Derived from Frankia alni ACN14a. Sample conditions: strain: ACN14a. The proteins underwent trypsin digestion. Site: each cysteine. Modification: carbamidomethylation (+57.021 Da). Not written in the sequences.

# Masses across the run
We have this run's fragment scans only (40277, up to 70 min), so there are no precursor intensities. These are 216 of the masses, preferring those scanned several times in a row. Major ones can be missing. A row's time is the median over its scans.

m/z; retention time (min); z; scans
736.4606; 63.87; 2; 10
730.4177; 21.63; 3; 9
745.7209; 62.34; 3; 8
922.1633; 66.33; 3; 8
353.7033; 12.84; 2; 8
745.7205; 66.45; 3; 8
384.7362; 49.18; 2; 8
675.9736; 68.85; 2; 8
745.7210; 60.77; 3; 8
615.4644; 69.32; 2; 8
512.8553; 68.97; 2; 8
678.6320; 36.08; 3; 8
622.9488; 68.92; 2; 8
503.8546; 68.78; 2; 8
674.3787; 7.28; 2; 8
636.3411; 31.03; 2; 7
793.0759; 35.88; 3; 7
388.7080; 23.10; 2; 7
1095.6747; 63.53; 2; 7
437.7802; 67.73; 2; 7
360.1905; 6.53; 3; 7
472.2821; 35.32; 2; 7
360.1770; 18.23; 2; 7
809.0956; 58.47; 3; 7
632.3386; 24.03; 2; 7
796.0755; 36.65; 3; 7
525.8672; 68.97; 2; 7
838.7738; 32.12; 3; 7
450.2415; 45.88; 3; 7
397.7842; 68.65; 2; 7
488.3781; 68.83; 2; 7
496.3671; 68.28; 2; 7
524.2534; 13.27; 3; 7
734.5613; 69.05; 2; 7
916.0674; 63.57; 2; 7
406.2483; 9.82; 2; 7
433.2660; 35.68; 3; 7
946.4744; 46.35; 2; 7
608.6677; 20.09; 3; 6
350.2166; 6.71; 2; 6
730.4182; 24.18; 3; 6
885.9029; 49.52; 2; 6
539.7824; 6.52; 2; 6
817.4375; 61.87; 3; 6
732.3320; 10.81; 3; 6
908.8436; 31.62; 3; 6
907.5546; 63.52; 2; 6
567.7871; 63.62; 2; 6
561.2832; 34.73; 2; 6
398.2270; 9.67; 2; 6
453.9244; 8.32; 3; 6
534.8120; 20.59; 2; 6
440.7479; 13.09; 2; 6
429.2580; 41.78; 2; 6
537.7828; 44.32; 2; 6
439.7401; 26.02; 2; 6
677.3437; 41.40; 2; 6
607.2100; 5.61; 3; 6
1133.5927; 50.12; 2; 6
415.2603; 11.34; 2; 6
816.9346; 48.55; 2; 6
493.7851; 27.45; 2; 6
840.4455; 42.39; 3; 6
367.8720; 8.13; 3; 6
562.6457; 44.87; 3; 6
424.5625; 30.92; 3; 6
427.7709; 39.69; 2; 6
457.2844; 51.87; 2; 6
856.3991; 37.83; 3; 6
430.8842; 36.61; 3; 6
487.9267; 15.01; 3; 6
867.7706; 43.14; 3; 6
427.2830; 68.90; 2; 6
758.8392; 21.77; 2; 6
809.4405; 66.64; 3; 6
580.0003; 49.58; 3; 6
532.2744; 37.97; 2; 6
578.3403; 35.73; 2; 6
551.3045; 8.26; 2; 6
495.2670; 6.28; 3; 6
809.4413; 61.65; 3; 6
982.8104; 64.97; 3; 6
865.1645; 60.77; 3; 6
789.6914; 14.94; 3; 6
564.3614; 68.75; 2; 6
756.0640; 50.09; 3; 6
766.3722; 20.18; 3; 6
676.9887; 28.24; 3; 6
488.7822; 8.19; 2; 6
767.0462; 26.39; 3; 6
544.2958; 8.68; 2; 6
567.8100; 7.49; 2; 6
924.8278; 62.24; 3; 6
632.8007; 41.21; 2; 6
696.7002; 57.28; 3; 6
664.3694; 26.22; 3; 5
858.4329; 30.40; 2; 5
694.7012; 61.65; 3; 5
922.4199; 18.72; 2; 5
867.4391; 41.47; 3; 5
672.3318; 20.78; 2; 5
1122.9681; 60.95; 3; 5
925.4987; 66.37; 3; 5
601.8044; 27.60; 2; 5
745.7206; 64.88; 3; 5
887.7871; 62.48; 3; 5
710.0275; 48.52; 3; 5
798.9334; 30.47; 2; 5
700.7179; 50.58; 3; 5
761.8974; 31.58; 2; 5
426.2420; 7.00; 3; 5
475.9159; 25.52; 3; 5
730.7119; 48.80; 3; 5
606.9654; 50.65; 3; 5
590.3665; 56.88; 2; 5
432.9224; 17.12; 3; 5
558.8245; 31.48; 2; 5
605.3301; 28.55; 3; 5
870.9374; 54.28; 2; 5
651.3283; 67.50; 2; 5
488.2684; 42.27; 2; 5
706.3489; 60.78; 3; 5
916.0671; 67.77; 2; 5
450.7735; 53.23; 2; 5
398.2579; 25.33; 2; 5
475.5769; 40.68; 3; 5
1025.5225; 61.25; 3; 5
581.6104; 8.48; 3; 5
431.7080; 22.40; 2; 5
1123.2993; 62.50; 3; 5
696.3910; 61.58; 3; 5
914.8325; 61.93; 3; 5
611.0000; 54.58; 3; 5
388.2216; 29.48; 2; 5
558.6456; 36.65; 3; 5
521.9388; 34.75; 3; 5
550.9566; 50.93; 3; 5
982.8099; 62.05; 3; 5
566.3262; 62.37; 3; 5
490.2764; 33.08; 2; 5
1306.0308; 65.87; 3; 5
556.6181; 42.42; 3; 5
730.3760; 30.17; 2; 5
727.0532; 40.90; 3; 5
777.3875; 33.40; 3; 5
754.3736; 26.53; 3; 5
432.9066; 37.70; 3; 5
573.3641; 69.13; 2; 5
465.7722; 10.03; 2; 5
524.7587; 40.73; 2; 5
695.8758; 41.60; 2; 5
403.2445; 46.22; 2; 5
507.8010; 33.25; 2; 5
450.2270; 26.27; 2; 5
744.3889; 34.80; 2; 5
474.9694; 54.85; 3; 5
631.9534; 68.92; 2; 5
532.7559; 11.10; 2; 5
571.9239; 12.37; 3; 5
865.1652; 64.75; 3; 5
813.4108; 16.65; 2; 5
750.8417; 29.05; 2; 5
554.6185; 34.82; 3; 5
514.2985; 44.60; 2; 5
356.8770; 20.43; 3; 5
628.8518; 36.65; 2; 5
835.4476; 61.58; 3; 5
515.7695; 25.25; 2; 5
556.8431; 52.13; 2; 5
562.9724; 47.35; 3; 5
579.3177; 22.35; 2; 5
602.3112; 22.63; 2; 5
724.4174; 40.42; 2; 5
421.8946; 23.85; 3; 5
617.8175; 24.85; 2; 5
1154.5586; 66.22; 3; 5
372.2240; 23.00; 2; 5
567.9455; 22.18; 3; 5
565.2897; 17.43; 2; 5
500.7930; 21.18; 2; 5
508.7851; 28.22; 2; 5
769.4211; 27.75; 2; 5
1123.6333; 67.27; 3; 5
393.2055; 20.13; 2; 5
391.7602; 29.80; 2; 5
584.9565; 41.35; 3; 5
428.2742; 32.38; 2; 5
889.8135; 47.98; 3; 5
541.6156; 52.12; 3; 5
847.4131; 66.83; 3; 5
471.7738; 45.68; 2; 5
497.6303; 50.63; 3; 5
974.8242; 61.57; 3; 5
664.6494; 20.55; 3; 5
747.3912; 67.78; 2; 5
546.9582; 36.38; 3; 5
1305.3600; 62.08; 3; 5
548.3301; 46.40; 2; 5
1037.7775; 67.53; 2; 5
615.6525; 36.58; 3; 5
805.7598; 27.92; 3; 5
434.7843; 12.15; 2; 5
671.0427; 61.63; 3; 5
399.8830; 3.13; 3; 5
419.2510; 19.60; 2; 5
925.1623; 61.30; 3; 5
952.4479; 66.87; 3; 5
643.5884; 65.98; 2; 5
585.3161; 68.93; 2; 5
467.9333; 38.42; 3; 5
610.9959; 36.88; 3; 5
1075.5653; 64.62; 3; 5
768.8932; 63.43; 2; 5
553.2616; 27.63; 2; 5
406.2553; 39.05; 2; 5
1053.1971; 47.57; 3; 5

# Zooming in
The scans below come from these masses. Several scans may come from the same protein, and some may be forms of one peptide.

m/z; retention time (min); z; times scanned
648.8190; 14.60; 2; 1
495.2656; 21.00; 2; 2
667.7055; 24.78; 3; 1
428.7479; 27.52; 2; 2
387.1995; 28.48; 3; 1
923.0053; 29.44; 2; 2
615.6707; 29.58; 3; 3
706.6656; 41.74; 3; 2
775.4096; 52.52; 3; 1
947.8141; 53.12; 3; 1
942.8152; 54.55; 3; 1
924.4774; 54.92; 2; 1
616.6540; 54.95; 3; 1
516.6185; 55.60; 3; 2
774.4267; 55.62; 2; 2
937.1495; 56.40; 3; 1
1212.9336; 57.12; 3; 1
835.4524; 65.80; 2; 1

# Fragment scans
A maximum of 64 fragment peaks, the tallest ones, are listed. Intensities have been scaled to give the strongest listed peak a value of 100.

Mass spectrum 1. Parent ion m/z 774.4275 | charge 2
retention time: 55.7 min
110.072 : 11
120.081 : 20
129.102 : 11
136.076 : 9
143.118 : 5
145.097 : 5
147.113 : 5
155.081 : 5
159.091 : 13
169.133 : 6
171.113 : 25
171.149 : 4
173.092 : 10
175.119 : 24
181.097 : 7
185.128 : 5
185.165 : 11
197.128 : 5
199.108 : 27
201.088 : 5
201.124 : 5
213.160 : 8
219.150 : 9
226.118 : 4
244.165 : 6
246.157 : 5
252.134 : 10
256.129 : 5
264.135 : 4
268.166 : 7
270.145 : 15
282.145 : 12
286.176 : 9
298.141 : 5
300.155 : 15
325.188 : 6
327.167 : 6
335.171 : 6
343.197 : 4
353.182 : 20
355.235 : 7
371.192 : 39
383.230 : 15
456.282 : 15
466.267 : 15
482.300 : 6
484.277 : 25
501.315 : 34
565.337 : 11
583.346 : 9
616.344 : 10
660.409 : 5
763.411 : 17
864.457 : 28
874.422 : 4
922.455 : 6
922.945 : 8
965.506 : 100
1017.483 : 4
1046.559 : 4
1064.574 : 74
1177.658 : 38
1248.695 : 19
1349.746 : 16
Fragment assignments:
mz,ion
175.119,y1 +R
246.157,y2 +A
501.315,y5 +AAL
616.344,y6 +D
763.411,y7 +F
864.457,y8 +T
965.506,y9 +T
1064.574,y10 +V
1177.658,y11 +L
1248.695,y12 +A
1349.746,y13 +T
199.108,b2 +TP
300.155,b3 +T
371.192,b4 +A
484.277,b5 +L
583.346,b6 +V
1046.559,y10-H2O
181.097,b2-H2O
282.145,b3-H2O
353.182,b4-H2O
466.267,b5-H2O
565.337,b6-H2O
171.113,a2
343.197,a4
456.282,a5
145.097,int(TA-CO)
155.081,int(TA-H2O)
173.092,int(TA)
185.128,int(AL)
185.165,int(LV-CO)
201.124,int(VT)
213.160,int(LV)
252.134,int(PTA-H2O)
268.166,int(TAL-H2O)
270.145,int(PTA)
286.176,int(TAL)
383.230,int(PTAL)
482.300,int(PTALV)
120.081,imm(F)
Peptide: TPTALVTTFDAALAR
Match confidence: almost certain, 99%
Source protein: Peptide deformylase (def, Q0RM09)

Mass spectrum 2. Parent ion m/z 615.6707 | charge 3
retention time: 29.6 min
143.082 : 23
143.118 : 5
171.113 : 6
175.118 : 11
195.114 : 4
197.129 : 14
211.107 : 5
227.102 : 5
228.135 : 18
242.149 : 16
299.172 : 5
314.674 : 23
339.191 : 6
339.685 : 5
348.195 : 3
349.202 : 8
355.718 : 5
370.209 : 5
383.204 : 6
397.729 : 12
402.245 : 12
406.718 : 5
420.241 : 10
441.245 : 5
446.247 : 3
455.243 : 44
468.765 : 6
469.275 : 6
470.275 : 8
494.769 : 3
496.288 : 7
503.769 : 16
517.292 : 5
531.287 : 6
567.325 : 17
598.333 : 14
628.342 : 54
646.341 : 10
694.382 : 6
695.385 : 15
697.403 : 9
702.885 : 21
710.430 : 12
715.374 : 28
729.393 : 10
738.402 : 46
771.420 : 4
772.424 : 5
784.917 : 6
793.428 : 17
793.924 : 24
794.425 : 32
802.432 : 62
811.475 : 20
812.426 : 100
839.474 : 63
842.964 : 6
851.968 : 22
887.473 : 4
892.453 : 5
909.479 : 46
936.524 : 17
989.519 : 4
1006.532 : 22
Fragment assignments:
mz,ion
175.118,y1 +R
402.245,y3 +QV
531.287,y4 +E
628.342,y5 +P
314.674,y5++
715.374,y6 +S
812.426,y7 +P
406.718,y7++
909.479,y8 +P
455.243,y8++
1006.532,y9 +P
503.769,y9++
646.341,y11++ +RE
702.885,y12++ +L
738.402,y13++ +A
802.432,y14++ +Q
851.968,y15++ +V
143.082,b2 +AA
242.149,b3 +V
370.209,b4 +Q
441.245,b5 +A
710.430,b7 +LR
355.718,b7++
839.474,b8 +E
420.241,b8++
936.524,b9 +P
468.765,b9++
517.292,b10++ +P
892.453,y8-NH3
494.769,y9-H2O++
729.393,y13-H2O++
793.428,y14-H2O++
793.924,y14-NH3++
842.964,y15-H2O++
811.475,a8
143.118,int(AV-CO)
171.113,int(AV)
195.114,int(PP)
227.102,int(EP)
228.135,int(VQ)
299.172,int(AVQ)
383.204,int(REP)
470.275,int(ALRE)
496.288,int(LREP)
794.425,y14-NH3++ iso1
Peptide: AAVQALREPPPSPEQVR
Match confidence: almost certain, 99%
Source protein: Peptide deformylase (def, Q0RM09)

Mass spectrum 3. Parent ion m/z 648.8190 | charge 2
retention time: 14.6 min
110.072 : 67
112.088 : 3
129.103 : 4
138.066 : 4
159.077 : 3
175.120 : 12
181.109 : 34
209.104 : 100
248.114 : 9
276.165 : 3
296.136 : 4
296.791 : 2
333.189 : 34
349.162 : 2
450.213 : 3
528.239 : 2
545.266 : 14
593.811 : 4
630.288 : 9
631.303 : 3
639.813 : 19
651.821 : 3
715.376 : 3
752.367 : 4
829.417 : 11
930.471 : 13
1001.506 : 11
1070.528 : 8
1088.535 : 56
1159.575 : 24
Fragment assignments:
mz,ion
175.120,y1 +R
276.165,y2 +T
333.189,y3 +G
545.266,y5 +PD
829.417,y8 +GNL
930.471,y9 +T
1001.506,y10 +A
1088.535,y11 +S
1159.575,y12 +A
209.104,b2 +HA
296.136,b3 +S
752.367,b8
528.239,y5-NH3
1070.528,y11-H2O
349.162,b4-H2O
450.213,b5-H2O
181.109,a2
639.813,p-H2O++
159.077,int(AS)
110.072,imm(H)
112.088,imm(R-NH3)
Peptide: HASATGNLPDGTR
Match confidence: almost certain, 99%
Source protein: LysR-family transcriptional regulator (FRAAL5652, Q0RE29)

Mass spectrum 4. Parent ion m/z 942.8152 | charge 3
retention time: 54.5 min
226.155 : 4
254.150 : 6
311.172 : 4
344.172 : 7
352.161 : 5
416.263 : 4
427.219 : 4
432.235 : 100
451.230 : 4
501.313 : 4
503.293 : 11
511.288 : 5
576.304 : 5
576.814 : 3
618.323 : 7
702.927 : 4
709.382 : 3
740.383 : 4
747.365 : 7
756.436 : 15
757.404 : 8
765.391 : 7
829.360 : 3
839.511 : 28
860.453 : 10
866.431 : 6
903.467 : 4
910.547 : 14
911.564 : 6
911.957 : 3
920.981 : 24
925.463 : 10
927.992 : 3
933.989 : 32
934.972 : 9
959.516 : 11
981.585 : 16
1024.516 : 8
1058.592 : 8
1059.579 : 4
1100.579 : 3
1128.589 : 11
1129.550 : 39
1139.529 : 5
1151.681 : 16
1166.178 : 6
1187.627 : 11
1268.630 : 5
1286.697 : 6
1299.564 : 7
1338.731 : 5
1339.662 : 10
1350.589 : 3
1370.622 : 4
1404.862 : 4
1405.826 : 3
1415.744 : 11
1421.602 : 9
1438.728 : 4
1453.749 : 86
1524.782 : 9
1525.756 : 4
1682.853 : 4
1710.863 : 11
Fragment assignments:
mz,ion
501.313,y5
839.511,y8 +PQI
910.547,y9 +A
981.585,y10 +A
1151.681,y12 +GL
702.927,y15++ +PGV
709.382,b6
1350.589,b11
1421.602,b12 +A
Peptide: LVHDMIDTM[Oxidation]YDAPGVGLAAPQIGVGLR isolated at M+1
Match confidence: more likely than not, 70%
Also possible: LVHDM[Oxidation]IDTMYDAPGVGLAAPQIGVGLR isolated at M+1, less likely, 20%
The site of the modification is ambiguous.
Source protein: Peptide deformylase (def, Q0RM09)

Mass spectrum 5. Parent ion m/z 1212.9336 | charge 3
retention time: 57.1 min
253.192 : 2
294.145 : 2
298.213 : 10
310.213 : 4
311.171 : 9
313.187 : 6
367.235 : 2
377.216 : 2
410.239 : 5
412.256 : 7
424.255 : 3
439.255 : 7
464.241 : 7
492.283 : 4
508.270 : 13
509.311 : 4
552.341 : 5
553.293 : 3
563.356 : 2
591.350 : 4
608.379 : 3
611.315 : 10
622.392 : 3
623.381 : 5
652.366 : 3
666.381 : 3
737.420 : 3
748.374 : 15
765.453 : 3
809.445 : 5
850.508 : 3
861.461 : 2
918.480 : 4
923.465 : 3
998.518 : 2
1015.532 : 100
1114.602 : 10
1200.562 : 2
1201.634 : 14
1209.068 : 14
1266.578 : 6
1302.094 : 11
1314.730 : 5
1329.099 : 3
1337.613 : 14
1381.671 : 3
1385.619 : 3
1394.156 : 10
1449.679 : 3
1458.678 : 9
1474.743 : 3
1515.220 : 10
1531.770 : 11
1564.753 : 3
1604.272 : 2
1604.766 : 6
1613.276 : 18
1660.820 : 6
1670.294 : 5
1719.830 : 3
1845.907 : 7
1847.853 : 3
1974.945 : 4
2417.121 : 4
Fragment assignments:
mz,ion
377.216,y3 +TTR
611.315,y5 +FS
748.374,y6 +H
861.461,y7 +L
918.480,y8 +G
1015.532,y9 +P
508.270,y9++
1114.602,y10 +V
1201.634,y11 +S
1314.730,y12 +L
1474.743,y13 +C
1531.770,y14 +G
1660.820,y15 +E
1845.907,y17 +GQ
1974.945,y18 +E
2417.121,y22
1209.068,y22++
1266.578,y23++ +D
1302.094,y24++ +A
1337.613,y25++ +A
1394.156,y26++ +L
1458.678,y27++ +E
1515.220,y28++ +L
1564.753,y29++ +V
1613.276,y30++ +P
1670.294,y31++ +N
1719.830,y32++ +V
298.213,b3 +VVV
412.256,b4 +N
509.311,b5 +P
608.379,b6 +V
850.508,b8 +LE
1329.099,y25-NH3++
1449.679,y27-H2O++
1604.272,y30-H2O++
1604.766,y30-NH3++
492.283,b5-NH3
591.350,b6-NH3
310.213,int(PVL)
311.171,int(VNP)
313.187,int(VVN)
367.235,int(VPGL)
410.239,int(VVNP)
424.255,int(NPVL)
439.255,int(PVLE)
552.341,int(PVLEL)
623.381,int(PVLELA)
Peptide: VVVNPVLELAADGEQQEGQEGCLSVPGLHFSTTR
Match confidence: almost certain, 99%
Source protein: Peptide deformylase (def, Q0RM09)

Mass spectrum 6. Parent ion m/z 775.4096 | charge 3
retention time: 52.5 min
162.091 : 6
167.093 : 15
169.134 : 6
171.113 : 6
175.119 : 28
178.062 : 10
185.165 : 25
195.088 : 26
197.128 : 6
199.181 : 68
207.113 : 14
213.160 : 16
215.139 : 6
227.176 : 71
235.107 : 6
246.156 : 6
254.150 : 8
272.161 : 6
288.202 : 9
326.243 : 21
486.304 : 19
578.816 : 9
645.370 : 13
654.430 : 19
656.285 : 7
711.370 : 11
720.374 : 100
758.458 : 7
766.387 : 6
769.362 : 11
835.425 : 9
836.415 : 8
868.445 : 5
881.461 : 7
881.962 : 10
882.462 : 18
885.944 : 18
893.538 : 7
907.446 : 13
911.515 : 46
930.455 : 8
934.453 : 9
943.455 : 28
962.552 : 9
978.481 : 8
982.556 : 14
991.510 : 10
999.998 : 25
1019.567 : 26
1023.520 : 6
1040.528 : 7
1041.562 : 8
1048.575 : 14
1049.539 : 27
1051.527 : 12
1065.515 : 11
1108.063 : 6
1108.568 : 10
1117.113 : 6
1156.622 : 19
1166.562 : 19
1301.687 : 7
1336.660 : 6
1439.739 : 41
Fragment assignments:
mz,ion
175.119,y1 +R
288.202,y2 +L
645.370,y6
758.458,y7 +L
962.552,y9 +GF
1019.567,y10 +G
1156.622,y11 +H
578.816,y11++
1439.739,y14 +PGE
720.374,y14++
835.425,y16++ +TE
885.944,y17++ +T
943.455,y18++ +D
999.998,y19++ +L
1049.539,y20++ +V
227.176,b2 +II
326.243,b3 +V
982.556,b9
711.370,y14-H2O++
934.453,y18-H2O++
1040.528,y20-H2O++
199.181,a2
167.093,int(HG-CO)
185.165,int(IV-CO)
195.088,int(HG)
213.160,int(IV)
Peptide: IIVLDTTEPGEHGGFLGTAQLR
Match confidence: almost certain, 99%
Source protein: Calcineurin-like phosphoesterase domain-containing protein (FRAAL3006, Q0RLF4)
Looks chimeric with: GITITSAATTCIWR, 2+, precursor 775.90. Ions: b2 171.113, b3 272.161, y6 836.415, y7 907.446, y8 978.481, y9 1065.515, y10 1166.562

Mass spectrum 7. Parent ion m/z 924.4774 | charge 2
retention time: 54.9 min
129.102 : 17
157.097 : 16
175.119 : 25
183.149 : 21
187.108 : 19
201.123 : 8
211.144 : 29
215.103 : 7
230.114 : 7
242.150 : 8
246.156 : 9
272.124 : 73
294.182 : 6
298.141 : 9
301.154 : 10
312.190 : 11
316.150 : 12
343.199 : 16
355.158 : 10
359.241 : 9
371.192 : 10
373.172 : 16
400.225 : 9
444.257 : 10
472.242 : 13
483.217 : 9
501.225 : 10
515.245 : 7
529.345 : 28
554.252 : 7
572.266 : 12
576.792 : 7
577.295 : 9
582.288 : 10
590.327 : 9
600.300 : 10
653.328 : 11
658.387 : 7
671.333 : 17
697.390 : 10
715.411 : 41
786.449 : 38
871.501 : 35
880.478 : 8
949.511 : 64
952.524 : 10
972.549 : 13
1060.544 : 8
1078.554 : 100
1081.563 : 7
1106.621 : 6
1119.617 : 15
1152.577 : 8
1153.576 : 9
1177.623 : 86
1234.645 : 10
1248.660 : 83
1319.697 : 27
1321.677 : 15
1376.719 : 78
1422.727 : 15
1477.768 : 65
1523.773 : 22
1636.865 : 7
Fragment assignments:
mz,ion
175.119,y1 +R
246.156,y2 +A
359.241,y3 +L
529.345,y5 +GL
658.387,y6 +E
715.411,y7 +G
786.449,y8 +A
949.511,y9 +Y
1078.554,y10 +E
1177.623,y11 +V
1248.660,y12 +A
1319.697,y13 +A
1376.719,y14 +G
1477.768,y15 +T
157.097,b2 +GV
272.124,b3 +D
371.192,b4 +V
472.242,b5 +T
600.300,b7 +GA
671.333,b8 +A
1060.544,y10-H2O
582.288,b7-H2O
653.328,b8-H2O
129.102,a2
343.199,a4
187.108,int(VD-CO)
201.123,int(VT)
215.103,int(VD)
230.114,int(TGA)
242.150,int(AAV)
298.141,int(DVT-H2O)
301.154,int(TGAA)
316.150,int(DVT)
373.172,int(DVTG)
Peptide: GVDVTGAAVEYAGEGLLAR
Match confidence: almost certain, 99%
Source protein: Peptide deformylase (def, Q0RM09)

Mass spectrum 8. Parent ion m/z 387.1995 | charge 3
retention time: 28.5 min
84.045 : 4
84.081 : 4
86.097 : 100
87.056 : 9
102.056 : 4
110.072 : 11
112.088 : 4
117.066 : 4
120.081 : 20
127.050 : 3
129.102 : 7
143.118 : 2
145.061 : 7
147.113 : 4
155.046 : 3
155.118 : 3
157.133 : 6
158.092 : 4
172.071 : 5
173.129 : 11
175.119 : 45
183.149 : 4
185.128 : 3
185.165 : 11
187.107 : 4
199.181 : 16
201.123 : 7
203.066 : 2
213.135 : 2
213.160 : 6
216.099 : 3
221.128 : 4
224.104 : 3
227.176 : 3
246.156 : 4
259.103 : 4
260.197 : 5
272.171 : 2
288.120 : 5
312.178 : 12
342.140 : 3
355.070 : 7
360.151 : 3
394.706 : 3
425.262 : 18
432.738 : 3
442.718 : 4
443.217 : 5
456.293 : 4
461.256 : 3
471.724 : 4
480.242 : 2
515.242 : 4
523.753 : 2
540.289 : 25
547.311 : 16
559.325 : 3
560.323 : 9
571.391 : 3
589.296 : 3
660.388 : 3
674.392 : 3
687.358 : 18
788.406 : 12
Fragment assignments:
mz,ion
175.119,y1 +R
312.178,y2 +H
425.262,y3 +L
213.135,y3++
540.289,y4 +D
687.358,y5 +F
788.406,y6 +T
394.706,y6++
480.242,y8++ +GN
523.753,y9++ +S
201.123,b2 +LS
158.092,y1-NH3
442.718,y7-H2O++
443.217,y7-NH3++
471.724,y8-NH3++
515.242,y9-NH3++
173.129,a2
117.066,int(SG-CO)
127.050,int(SG-H2O)
145.061,int(SG)
172.071,int(GN)
216.099,int(NT)
259.103,int(SGN)
360.151,int(SGNT)
86.097,imm(L/I)
87.056,imm(N)
110.072,imm(H)
112.088,imm(R-NH3)
120.081,imm(F)
Peptide: LSGNTFDLHR
Match confidence: almost certain, 99%
Source protein: DSBA-like thioredoxin domain-containing protein (FRAAL4029, Q0RIJ7)

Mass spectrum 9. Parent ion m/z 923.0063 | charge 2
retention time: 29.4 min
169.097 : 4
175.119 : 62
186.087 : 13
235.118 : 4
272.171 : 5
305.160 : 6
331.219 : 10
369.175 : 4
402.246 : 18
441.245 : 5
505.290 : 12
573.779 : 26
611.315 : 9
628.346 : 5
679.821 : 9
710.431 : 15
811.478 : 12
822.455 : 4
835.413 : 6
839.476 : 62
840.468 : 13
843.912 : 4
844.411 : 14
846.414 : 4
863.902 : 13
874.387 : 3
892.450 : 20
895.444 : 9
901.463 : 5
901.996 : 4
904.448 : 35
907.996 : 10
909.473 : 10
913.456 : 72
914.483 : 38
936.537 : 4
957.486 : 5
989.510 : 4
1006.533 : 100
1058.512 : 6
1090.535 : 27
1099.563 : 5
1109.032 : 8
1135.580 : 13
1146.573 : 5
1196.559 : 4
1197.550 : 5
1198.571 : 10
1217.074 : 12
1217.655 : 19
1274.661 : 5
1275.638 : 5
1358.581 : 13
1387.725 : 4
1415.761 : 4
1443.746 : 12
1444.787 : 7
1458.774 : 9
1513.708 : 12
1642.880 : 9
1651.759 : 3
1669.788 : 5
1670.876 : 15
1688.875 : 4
The same neutral mass as scan 2, in a different charge state and at about the same time. Shared peaks include scan 2's b7, b8, b9, y1, y3, y5, y8 and y9.
Fragment assignments:
mz,ion
175.119,y1 +R
402.246,y3 +QV
628.346,y5 +PE
909.473,y8 +PPS
1006.533,y9 +P
1135.580,y10 +E
441.245,b5
710.431,b7 +LR
839.476,b8 +E
936.537,b9 +P
1217.655,b12 +PPS
1443.746,b14 +PE
1670.876,b16 +QV
611.315,y5-NH3
892.450,y8-NH3
989.510,y9-NH3
1274.661,y11-NH3
1387.725,y12-NH3
1458.774,y13-NH3
822.455,b8-NH3
811.478,a8
1415.761,a14
914.483,p-NH3++
Peptide: AAVQALREPPPSPEQVR
Match confidence: highly likely, 90%
Source protein: Peptide deformylase (def, Q0RM09)
Looks chimeric with: GAGFSETSDKEGWHGKPFPEDMAKR, 3+, precursor 922.10. Ions: b3 186.087, y4 505.290, y7 846.414, y9 1090.535

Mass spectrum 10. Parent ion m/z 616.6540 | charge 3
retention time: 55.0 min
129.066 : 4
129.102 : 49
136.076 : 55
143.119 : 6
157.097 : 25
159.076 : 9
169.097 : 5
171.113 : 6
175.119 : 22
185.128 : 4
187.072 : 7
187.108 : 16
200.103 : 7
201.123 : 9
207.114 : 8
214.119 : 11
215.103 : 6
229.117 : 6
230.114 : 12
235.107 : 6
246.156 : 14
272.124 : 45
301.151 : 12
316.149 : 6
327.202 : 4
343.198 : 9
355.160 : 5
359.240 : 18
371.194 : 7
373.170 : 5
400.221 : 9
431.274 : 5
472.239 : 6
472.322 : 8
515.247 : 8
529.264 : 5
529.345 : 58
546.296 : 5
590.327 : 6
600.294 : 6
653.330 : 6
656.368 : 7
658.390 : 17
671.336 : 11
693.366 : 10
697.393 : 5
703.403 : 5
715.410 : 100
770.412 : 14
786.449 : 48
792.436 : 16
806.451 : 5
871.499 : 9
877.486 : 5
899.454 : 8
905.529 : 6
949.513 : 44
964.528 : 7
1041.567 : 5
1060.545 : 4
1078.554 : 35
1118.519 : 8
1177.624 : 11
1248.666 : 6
Same neutral mass as scan 7, at another charge and at about the same time. The peaks in common include scan 7's y5, y6, y7, y8, y9, y10, y11 and y12.
Fragment assignments:
mz,ion
175.119,y1 +R
246.156,y2 +A
359.240,y3 +L
472.322,y4 +L
529.345,y5 +G
658.390,y6 +E
715.410,y7 +G
786.449,y8 +A
949.513,y9 +Y
1078.554,y10 +E
1177.624,y11 +V
1248.666,y12 +A
157.097,b2 +GV
272.124,b3 +D
371.194,b4 +V
472.239,b5 +T
529.264,b6 +G
600.294,b7 +A
671.336,b8 +A
770.412,b9 +V
899.454,b10 +E
697.393,y7-H2O
1060.545,y10-H2O
653.330,b8-H2O
129.102,a2
343.198,a4
129.066,int(GA)
143.119,int(AV-CO)
159.076,int(TG)
171.113,int(AV)
185.128,int(LA)
187.072,int(GE)
187.108,int(VD-CO)
200.103,int(GAA)
201.123,int(VT)
207.114,int(YA-CO)
215.103,int(VD)
229.117,int(VE)
230.114,int(TGA)
235.107,int(YA)
301.151,int(TGAA)
316.149,int(DVT)
373.170,int(DVTG)
136.076,imm(Y)
Peptide: GVDVTGAAVEYAGEGLLAR
Match confidence: almost certain, 99%
Source protein: Peptide deformylase (def, Q0RM09)
Looks chimeric with: RTGLLDNLSALFDAGRK, 3+, precursor 616.34. Ions: y4 431.274, y5 546.296, y6 693.366, y7 806.451, y8 877.486, y9 964.528, b10 1041.567

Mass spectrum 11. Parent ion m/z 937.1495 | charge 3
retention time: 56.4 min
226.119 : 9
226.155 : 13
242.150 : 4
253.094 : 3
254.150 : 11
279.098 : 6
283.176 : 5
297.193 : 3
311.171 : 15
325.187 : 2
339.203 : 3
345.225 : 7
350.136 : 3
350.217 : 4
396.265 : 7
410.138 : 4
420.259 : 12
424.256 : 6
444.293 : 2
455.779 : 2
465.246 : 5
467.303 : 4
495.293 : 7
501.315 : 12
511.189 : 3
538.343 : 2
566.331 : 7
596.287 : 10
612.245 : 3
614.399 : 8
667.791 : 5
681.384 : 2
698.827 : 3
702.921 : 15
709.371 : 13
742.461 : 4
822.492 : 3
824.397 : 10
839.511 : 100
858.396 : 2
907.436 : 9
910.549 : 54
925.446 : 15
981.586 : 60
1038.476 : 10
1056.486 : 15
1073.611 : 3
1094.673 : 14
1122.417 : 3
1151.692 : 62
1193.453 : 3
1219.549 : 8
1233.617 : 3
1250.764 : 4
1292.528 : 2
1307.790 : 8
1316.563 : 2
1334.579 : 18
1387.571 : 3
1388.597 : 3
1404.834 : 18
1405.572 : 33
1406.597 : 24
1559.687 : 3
Fragment assignments:
mz,ion
345.225,y3 +GLR
444.293,y4 +V
501.315,y5 +G
614.399,y6 +I
742.461,y7 +Q
839.511,y8 +P
420.259,y8++
910.549,y9 +A
455.779,y9++
981.586,y10 +A
1094.673,y11 +L
1151.692,y12 +G
1250.764,y13 +V
1307.790,y14 +G
1404.834,y15 +P
702.921,y15++
350.217,b3 +LVH
465.246,b4 +D
596.287,b5 +M
709.371,b6 +I
824.397,b7 +D
925.446,b8 +T
1056.486,b9 +M
1219.549,b10 +Y
1334.579,b11 +D
667.791,b11++
1559.687,b14 +APG
858.396,b16++ +VG
822.492,y8-NH3
907.436,b8-H2O
1038.476,b9-H2O
1316.563,b11-H2O
226.119,int(PQ)
242.150,int(QI)
253.094,int(HD)
254.150,int(PGV)
279.098,int(YD)
311.171,int(PGVG)
325.187,int(APGV)
339.203,int(PQI)
350.136,int(YDA)
410.138,int(MYD)
424.256,int(PGVGL)
495.293,int(PQIGV)
511.189,int(DTMY)
Peptide: LVHDMIDTMYDAPGVGLAAPQIGVGLR
Match confidence: almost certain, 99%
Source protein: Peptide deformylase (def, Q0RM09)

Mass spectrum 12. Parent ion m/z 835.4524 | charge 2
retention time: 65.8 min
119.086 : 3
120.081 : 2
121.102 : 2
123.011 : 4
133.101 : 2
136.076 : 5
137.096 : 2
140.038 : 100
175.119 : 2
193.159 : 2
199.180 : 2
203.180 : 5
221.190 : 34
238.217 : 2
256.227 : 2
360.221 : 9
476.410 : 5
Fragment assignments: nothing assigned
Peptide: no peptide assigned

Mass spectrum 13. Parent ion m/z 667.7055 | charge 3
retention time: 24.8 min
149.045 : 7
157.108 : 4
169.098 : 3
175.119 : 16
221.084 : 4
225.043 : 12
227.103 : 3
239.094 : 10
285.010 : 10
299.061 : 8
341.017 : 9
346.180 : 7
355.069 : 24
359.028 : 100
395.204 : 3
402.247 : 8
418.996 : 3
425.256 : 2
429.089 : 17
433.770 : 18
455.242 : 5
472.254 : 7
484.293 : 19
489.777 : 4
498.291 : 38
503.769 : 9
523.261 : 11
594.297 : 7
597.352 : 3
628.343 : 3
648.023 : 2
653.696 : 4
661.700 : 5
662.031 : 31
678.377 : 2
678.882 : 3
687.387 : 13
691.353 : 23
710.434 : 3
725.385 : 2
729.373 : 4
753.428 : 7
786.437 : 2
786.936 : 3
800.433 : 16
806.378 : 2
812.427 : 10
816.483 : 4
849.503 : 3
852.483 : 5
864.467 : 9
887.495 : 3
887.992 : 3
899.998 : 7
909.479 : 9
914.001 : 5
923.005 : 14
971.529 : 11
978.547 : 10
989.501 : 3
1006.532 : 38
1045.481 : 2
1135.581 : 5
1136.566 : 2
Compared with scan 9, the neutral mass is about 156.10 Da heavier. The peaks in common include that scan's y1, y3, y5, y8, y9 and y10. Shifted by that mass: that scan's b5 to 597.352 (b6 here).
Fragment assignments:
mz,ion
175.119,y1 +R
402.247,y3 +QV
628.343,y5 +PE
812.427,y7 +PS
909.479,y8 +P
455.242,y8++
1006.532,y9 +P
503.769,y9++
1135.581,y10 +E
887.495,y16++
923.005,y17++ +A
597.352,b6
710.434,b7 +L
433.770,b8++ +R
498.291,b9++ +E
687.387,b13++
800.433,b15++ +PE
864.467,b16++ +Q
914.001,b17++ +V
157.108,y1-H2O
989.501,y9-NH3
849.503,b8-NH3
425.256,b8-NH3++
978.547,b9-NH3
489.777,b9-NH3++
678.377,b13-H2O++
678.882,b13-NH3++
661.700,p-H2O+++
662.031,p-NH3+++
227.103,int(EP)
887.992,y16++ iso1
Peptide: RAAVQALREPPPSPEQVR
Match confidence: almost certain, 99%
Source protein: Peptide deformylase (def, Q0RM09)
Looks chimeric with: ATKPYETGDETDPAGAYGR, 3+, precursor 666.97. Ions: y3 395.204, y5 523.261, y6 594.297, y7 691.353, y8 806.378

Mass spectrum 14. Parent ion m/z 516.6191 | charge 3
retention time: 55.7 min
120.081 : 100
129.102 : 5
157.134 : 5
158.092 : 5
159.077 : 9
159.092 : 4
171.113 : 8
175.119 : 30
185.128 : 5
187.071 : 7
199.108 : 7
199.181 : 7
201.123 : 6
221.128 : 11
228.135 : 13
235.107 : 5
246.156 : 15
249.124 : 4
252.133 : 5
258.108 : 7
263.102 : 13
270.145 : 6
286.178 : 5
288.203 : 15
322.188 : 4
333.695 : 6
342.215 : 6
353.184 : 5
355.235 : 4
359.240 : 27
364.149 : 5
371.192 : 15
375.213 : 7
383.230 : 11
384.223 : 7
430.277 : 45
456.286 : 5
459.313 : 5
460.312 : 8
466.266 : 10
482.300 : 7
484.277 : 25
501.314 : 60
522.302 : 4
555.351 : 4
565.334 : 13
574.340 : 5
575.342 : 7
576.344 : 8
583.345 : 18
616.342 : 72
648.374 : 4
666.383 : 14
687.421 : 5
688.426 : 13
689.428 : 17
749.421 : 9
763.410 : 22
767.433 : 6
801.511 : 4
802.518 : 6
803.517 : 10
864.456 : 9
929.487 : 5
Same neutral mass as scan 1, at another charge and at about the same time. The peaks in common include that scan's b5, b6, y1, y2, y5, y6, y7 and y8.
Fragment assignments:
mz,ion
175.119,y1 +R
246.156,y2 +A
359.240,y3 +L
430.277,y4 +A
501.314,y5 +A
616.342,y6 +D
763.410,y7 +F
864.456,y8 +T
199.108,b2 +TP
371.192,b4 +TA
484.277,b5 +L
583.345,b6 +V
158.092,y1-NH3
342.215,y3-NH3
353.184,b4-H2O
466.266,b5-H2O
565.334,b6-H2O
666.383,b7-H2O
767.433,b8-H2O
171.113,a2
555.351,a6
157.134,int(AL-CO)
159.077,int(DA-CO)
185.128,int(AL)
187.071,int(DA)
201.123,int(VT)
221.128,int(TF-CO)
235.107,int(FD-CO)
249.124,int(TF)
252.133,int(PTA-H2O)
258.108,int(DAA)
263.102,int(FD)
270.145,int(PTA)
286.178,int(TAL)
364.149,int(TFD)
383.230,int(PTAL)
482.300,int(PTALV)
120.081,imm(F)
Peptide: TPTALVTTFDAALAR
Match confidence: almost certain, 98%
Source protein: Peptide deformylase (def, Q0RM09)

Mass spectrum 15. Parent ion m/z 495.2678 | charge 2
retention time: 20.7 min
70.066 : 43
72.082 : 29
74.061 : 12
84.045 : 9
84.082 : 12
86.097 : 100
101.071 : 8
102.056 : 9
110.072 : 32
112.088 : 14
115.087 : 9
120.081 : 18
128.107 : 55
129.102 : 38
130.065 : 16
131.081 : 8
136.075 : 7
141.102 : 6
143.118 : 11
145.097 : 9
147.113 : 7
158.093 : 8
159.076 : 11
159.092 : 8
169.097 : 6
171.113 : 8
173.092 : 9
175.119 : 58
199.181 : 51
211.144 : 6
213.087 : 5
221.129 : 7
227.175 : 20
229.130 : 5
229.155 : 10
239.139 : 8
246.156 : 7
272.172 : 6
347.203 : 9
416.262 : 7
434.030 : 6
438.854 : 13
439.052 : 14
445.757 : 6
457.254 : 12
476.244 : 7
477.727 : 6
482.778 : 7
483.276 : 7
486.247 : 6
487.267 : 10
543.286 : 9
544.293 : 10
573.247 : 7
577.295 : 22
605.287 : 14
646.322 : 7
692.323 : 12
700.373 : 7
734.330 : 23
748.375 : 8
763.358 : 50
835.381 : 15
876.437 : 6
Fragment assignments:
mz,ion
175.119,y1 +R
246.156,y2 +A
347.203,y3 +T
476.244,y4 +E
577.295,y5 +T
692.323,y6 +D
763.358,y7 +A
876.437,y8 +L
227.175,b2 +IL
158.093,y1-NH3
229.130,y2-NH3
199.181,a2
74.061,imm(T)
84.045,imm(E-H2O)
86.097,imm(L/I)
102.056,imm(E)
112.088,imm(R-NH3)
Peptide: ILADTETAR
Match confidence: almost certain, 99%
Source protein: LysR-family transcriptional regulator (FRAAL5652, Q0RE29)

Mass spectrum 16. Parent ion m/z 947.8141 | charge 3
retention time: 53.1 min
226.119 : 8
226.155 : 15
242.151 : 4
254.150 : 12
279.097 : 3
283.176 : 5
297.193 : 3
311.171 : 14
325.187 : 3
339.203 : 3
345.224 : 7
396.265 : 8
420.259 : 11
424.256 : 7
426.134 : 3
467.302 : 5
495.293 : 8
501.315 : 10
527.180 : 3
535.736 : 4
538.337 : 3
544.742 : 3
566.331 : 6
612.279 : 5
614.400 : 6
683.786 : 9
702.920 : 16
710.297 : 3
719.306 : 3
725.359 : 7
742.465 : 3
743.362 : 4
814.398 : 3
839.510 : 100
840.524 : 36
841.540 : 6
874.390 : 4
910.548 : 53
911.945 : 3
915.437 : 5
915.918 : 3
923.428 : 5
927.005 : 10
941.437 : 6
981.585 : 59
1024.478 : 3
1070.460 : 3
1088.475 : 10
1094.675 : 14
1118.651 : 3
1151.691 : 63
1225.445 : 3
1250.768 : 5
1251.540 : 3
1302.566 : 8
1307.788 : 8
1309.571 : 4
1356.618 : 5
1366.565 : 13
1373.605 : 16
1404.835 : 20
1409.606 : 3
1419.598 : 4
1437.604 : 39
Compared with scan 11, this peptide measures about 31.99 Da heavier. Recurring here: scan 11's y9, y10, y11, y12, y13, y14, y15 and y15++. Shifted by that mass, divided by the ion's charge: scan 11's b9 to 1088.475, b10 to 1251.540, b11 to 1366.565, b11++ to 683.786, b16++ to 874.390.
Fragment assignments:
mz,ion
345.224,y3 +GLR
501.315,y5 +GV
614.400,y6 +I
742.465,y7 +Q
839.510,y8 +P
420.259,y8++
910.548,y9 +A
981.585,y10 +A
1094.675,y11 +L
1151.691,y12 +G
1250.768,y13 +V
1307.788,y14 +G
1404.835,y15 +P
702.920,y15++
612.279,b5
725.359,b6 +I
941.437,b8 +DT
1088.475,b9 +M[Oxidation]
544.742,b9++
1251.540,b10 +Y
1366.565,b11 +D
683.786,b11++
1437.604,b12 +A
719.306,b12++
874.390,b16++
923.428,b8-H2O
1024.478,b9-CH4SO
1070.460,b9-H2O
535.736,b9-H2O++
1302.566,b11-CH4SO
1373.605,b12-CH4SO
1419.598,b12-H2O
710.297,b12-H2O++
1409.606,a12
226.119,int(PQ)
242.151,int(QI)
254.150,int(PGV)
279.097,int(YD)
311.171,int(PGVG)
325.187,int(APGV)
339.203,int(PQI)
424.256,int(PGVGL)
426.134,int(M[Oxidation]YD)
495.293,int(PQIGV)
527.180,int(DTM[Oxidation]Y)
Peptide: LVHDM[Oxidation]IDTM[Oxidation]YDAPGVGLAAPQIGVGLR
Match confidence: almost certain, 99%
Source protein: Peptide deformylase (def, Q0RM09)

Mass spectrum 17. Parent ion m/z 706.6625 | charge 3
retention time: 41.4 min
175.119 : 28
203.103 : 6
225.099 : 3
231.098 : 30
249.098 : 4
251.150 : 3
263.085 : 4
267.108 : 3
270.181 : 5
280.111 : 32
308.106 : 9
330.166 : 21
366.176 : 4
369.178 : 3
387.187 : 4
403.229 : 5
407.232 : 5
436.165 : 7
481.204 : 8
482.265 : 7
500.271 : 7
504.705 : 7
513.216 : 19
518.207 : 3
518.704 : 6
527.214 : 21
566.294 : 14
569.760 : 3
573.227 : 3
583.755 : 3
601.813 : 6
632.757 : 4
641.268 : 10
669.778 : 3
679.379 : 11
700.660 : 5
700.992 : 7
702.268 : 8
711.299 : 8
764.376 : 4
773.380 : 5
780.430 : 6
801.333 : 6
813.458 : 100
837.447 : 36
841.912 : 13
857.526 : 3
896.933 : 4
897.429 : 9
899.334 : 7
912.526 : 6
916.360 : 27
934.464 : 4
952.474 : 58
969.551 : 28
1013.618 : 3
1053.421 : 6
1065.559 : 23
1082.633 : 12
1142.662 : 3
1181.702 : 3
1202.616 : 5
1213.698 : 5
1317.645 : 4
Fragment assignments:
mz,ion
175.119,y1 +R
403.229,y3 +LD
566.294,y4 +Y
679.379,y5 +L
780.430,y6 +T
837.447,y7 +G
952.474,y8 +D
1065.559,y9 +L
1202.616,y10 +H
601.813,y10++
1317.645,y11 +D
773.380,y13++ +EV
841.912,y14++ +H
308.106,b2 +CF
436.165,b3 +Q
573.227,b4 +H
702.268,b5 +E
801.333,b6 +V
916.360,b7 +D
1053.421,b8 +H
527.214,b8++
583.755,b9++ +L
641.268,b10++ +D
669.778,b11++ +G
934.464,y8-H2O
764.376,y13-H2O++
896.933,y15-H2O++
897.429,y15-NH3++
899.334,b7-NH3
518.207,b8-H2O++
518.704,b8-NH3++
632.757,b10-NH3++
711.299,b12-H2O++
280.111,a2
700.660,p-H2O+++
700.992,p-NH3+++
249.098,int(HE-H2O)
251.150,int(HL)
267.108,int(HE)
366.176,int(HEV)
387.187,int(LDGT)
481.204,int(HEVD)
Peptide: CFQHEVDHLDGTLYLDR
Match confidence: almost certain, 99%
Source protein: Peptide deformylase (def, Q0RM09)
Looks chimeric with: AKAEGVLFSLHLK, 2+, precursor 706.92. Ions: y7 857.526, y9 1013.618, y10 1142.662, y11 1213.698

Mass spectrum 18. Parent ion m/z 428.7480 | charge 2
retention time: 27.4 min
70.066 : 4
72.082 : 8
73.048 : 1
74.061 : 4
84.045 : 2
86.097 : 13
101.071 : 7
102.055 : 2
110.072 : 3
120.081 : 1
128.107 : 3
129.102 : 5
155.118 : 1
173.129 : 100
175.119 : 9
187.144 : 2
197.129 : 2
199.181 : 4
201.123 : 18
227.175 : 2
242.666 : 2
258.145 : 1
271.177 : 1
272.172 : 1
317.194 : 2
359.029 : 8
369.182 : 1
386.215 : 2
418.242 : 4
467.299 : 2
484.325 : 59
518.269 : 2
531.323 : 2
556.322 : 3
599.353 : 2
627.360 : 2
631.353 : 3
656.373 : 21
Fragment assignments:
mz,ion
175.119,y1 +R
484.325,y4 +PVL
242.666,y4++
599.353,y5 +D
656.373,y6 +G
201.123,b2 +TV
258.145,b3 +G
271.177,y2-NH3
467.299,y4-NH3
74.061,a1
173.129,a2
197.129,int(PV)
70.066,imm(P)
72.082,imm(V)
86.097,imm(L/I)
Peptide: TVGDPVLR
Match confidence: almost certain, 99%
Source protein: Peptide deformylase (def, Q0RM09)

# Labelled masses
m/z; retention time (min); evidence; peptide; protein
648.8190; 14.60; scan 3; HASATGNLPDGTR; LysR-family transcriptional regulator (Q0RE29)
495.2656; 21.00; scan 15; ILADTETAR; LysR-family transcriptional regulator (Q0RE29)
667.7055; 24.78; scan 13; RAAVQALREPPPSPEQVR; def
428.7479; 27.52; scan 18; TVGDPVLR; def
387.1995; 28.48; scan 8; LSGNTFDLHR; DSBA-like thioredoxin domain-containing protein (Q0RIJ7)
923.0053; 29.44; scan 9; AAVQALREPPPSPEQVR; def
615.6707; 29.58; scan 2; AAVQALREPPPSPEQVR; def
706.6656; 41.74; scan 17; CFQHEVDHLDGTLYLDR; def
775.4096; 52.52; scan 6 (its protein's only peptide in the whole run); IIVLDTTEPGEHGGFLGTAQLR; Calcineurin-like phosphoesterase domain-containing protein (Q0RLF4) (rests on one peptide)
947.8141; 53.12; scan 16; LVHDM[Oxidation]IDTM[Oxidation]YDAPGVGLAAPQIGVGLR; def
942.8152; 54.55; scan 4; LVHDMIDTM[Oxidation]YDAPGVGLAAPQIGVGLR isolated at M+1 (site uncertain); def
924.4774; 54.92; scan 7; GVDVTGAAVEYAGEGLLAR; def
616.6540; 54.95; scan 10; GVDVTGAAVEYAGEGLLAR; def
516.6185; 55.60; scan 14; TPTALVTTFDAALAR; def
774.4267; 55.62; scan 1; TPTALVTTFDAALAR; def
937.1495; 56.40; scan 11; LVHDMIDTMYDAPGVGLAAPQIGVGLR; def
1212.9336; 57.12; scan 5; VVVNPVLELAADGEQQEGQEGCLSVPGLHFSTTR; def
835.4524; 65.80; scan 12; unknown; -

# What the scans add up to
- Scans 1, 2, 4, 5, 7, 9, 10, 11, 13, 14, 16, 17 and 18: 8 peptides of Peptide deformylase (def, Q0RM09). These scans cover residues 6-55, 76-109, 117-152 and 159-176 of its 190 residues.
- Scans 3 and 15: 2 peptides of LysR-family transcriptional regulator (FRAAL5652, Q0RE29). These scans cover residues 71-79 and 294-306 of its 344 residues.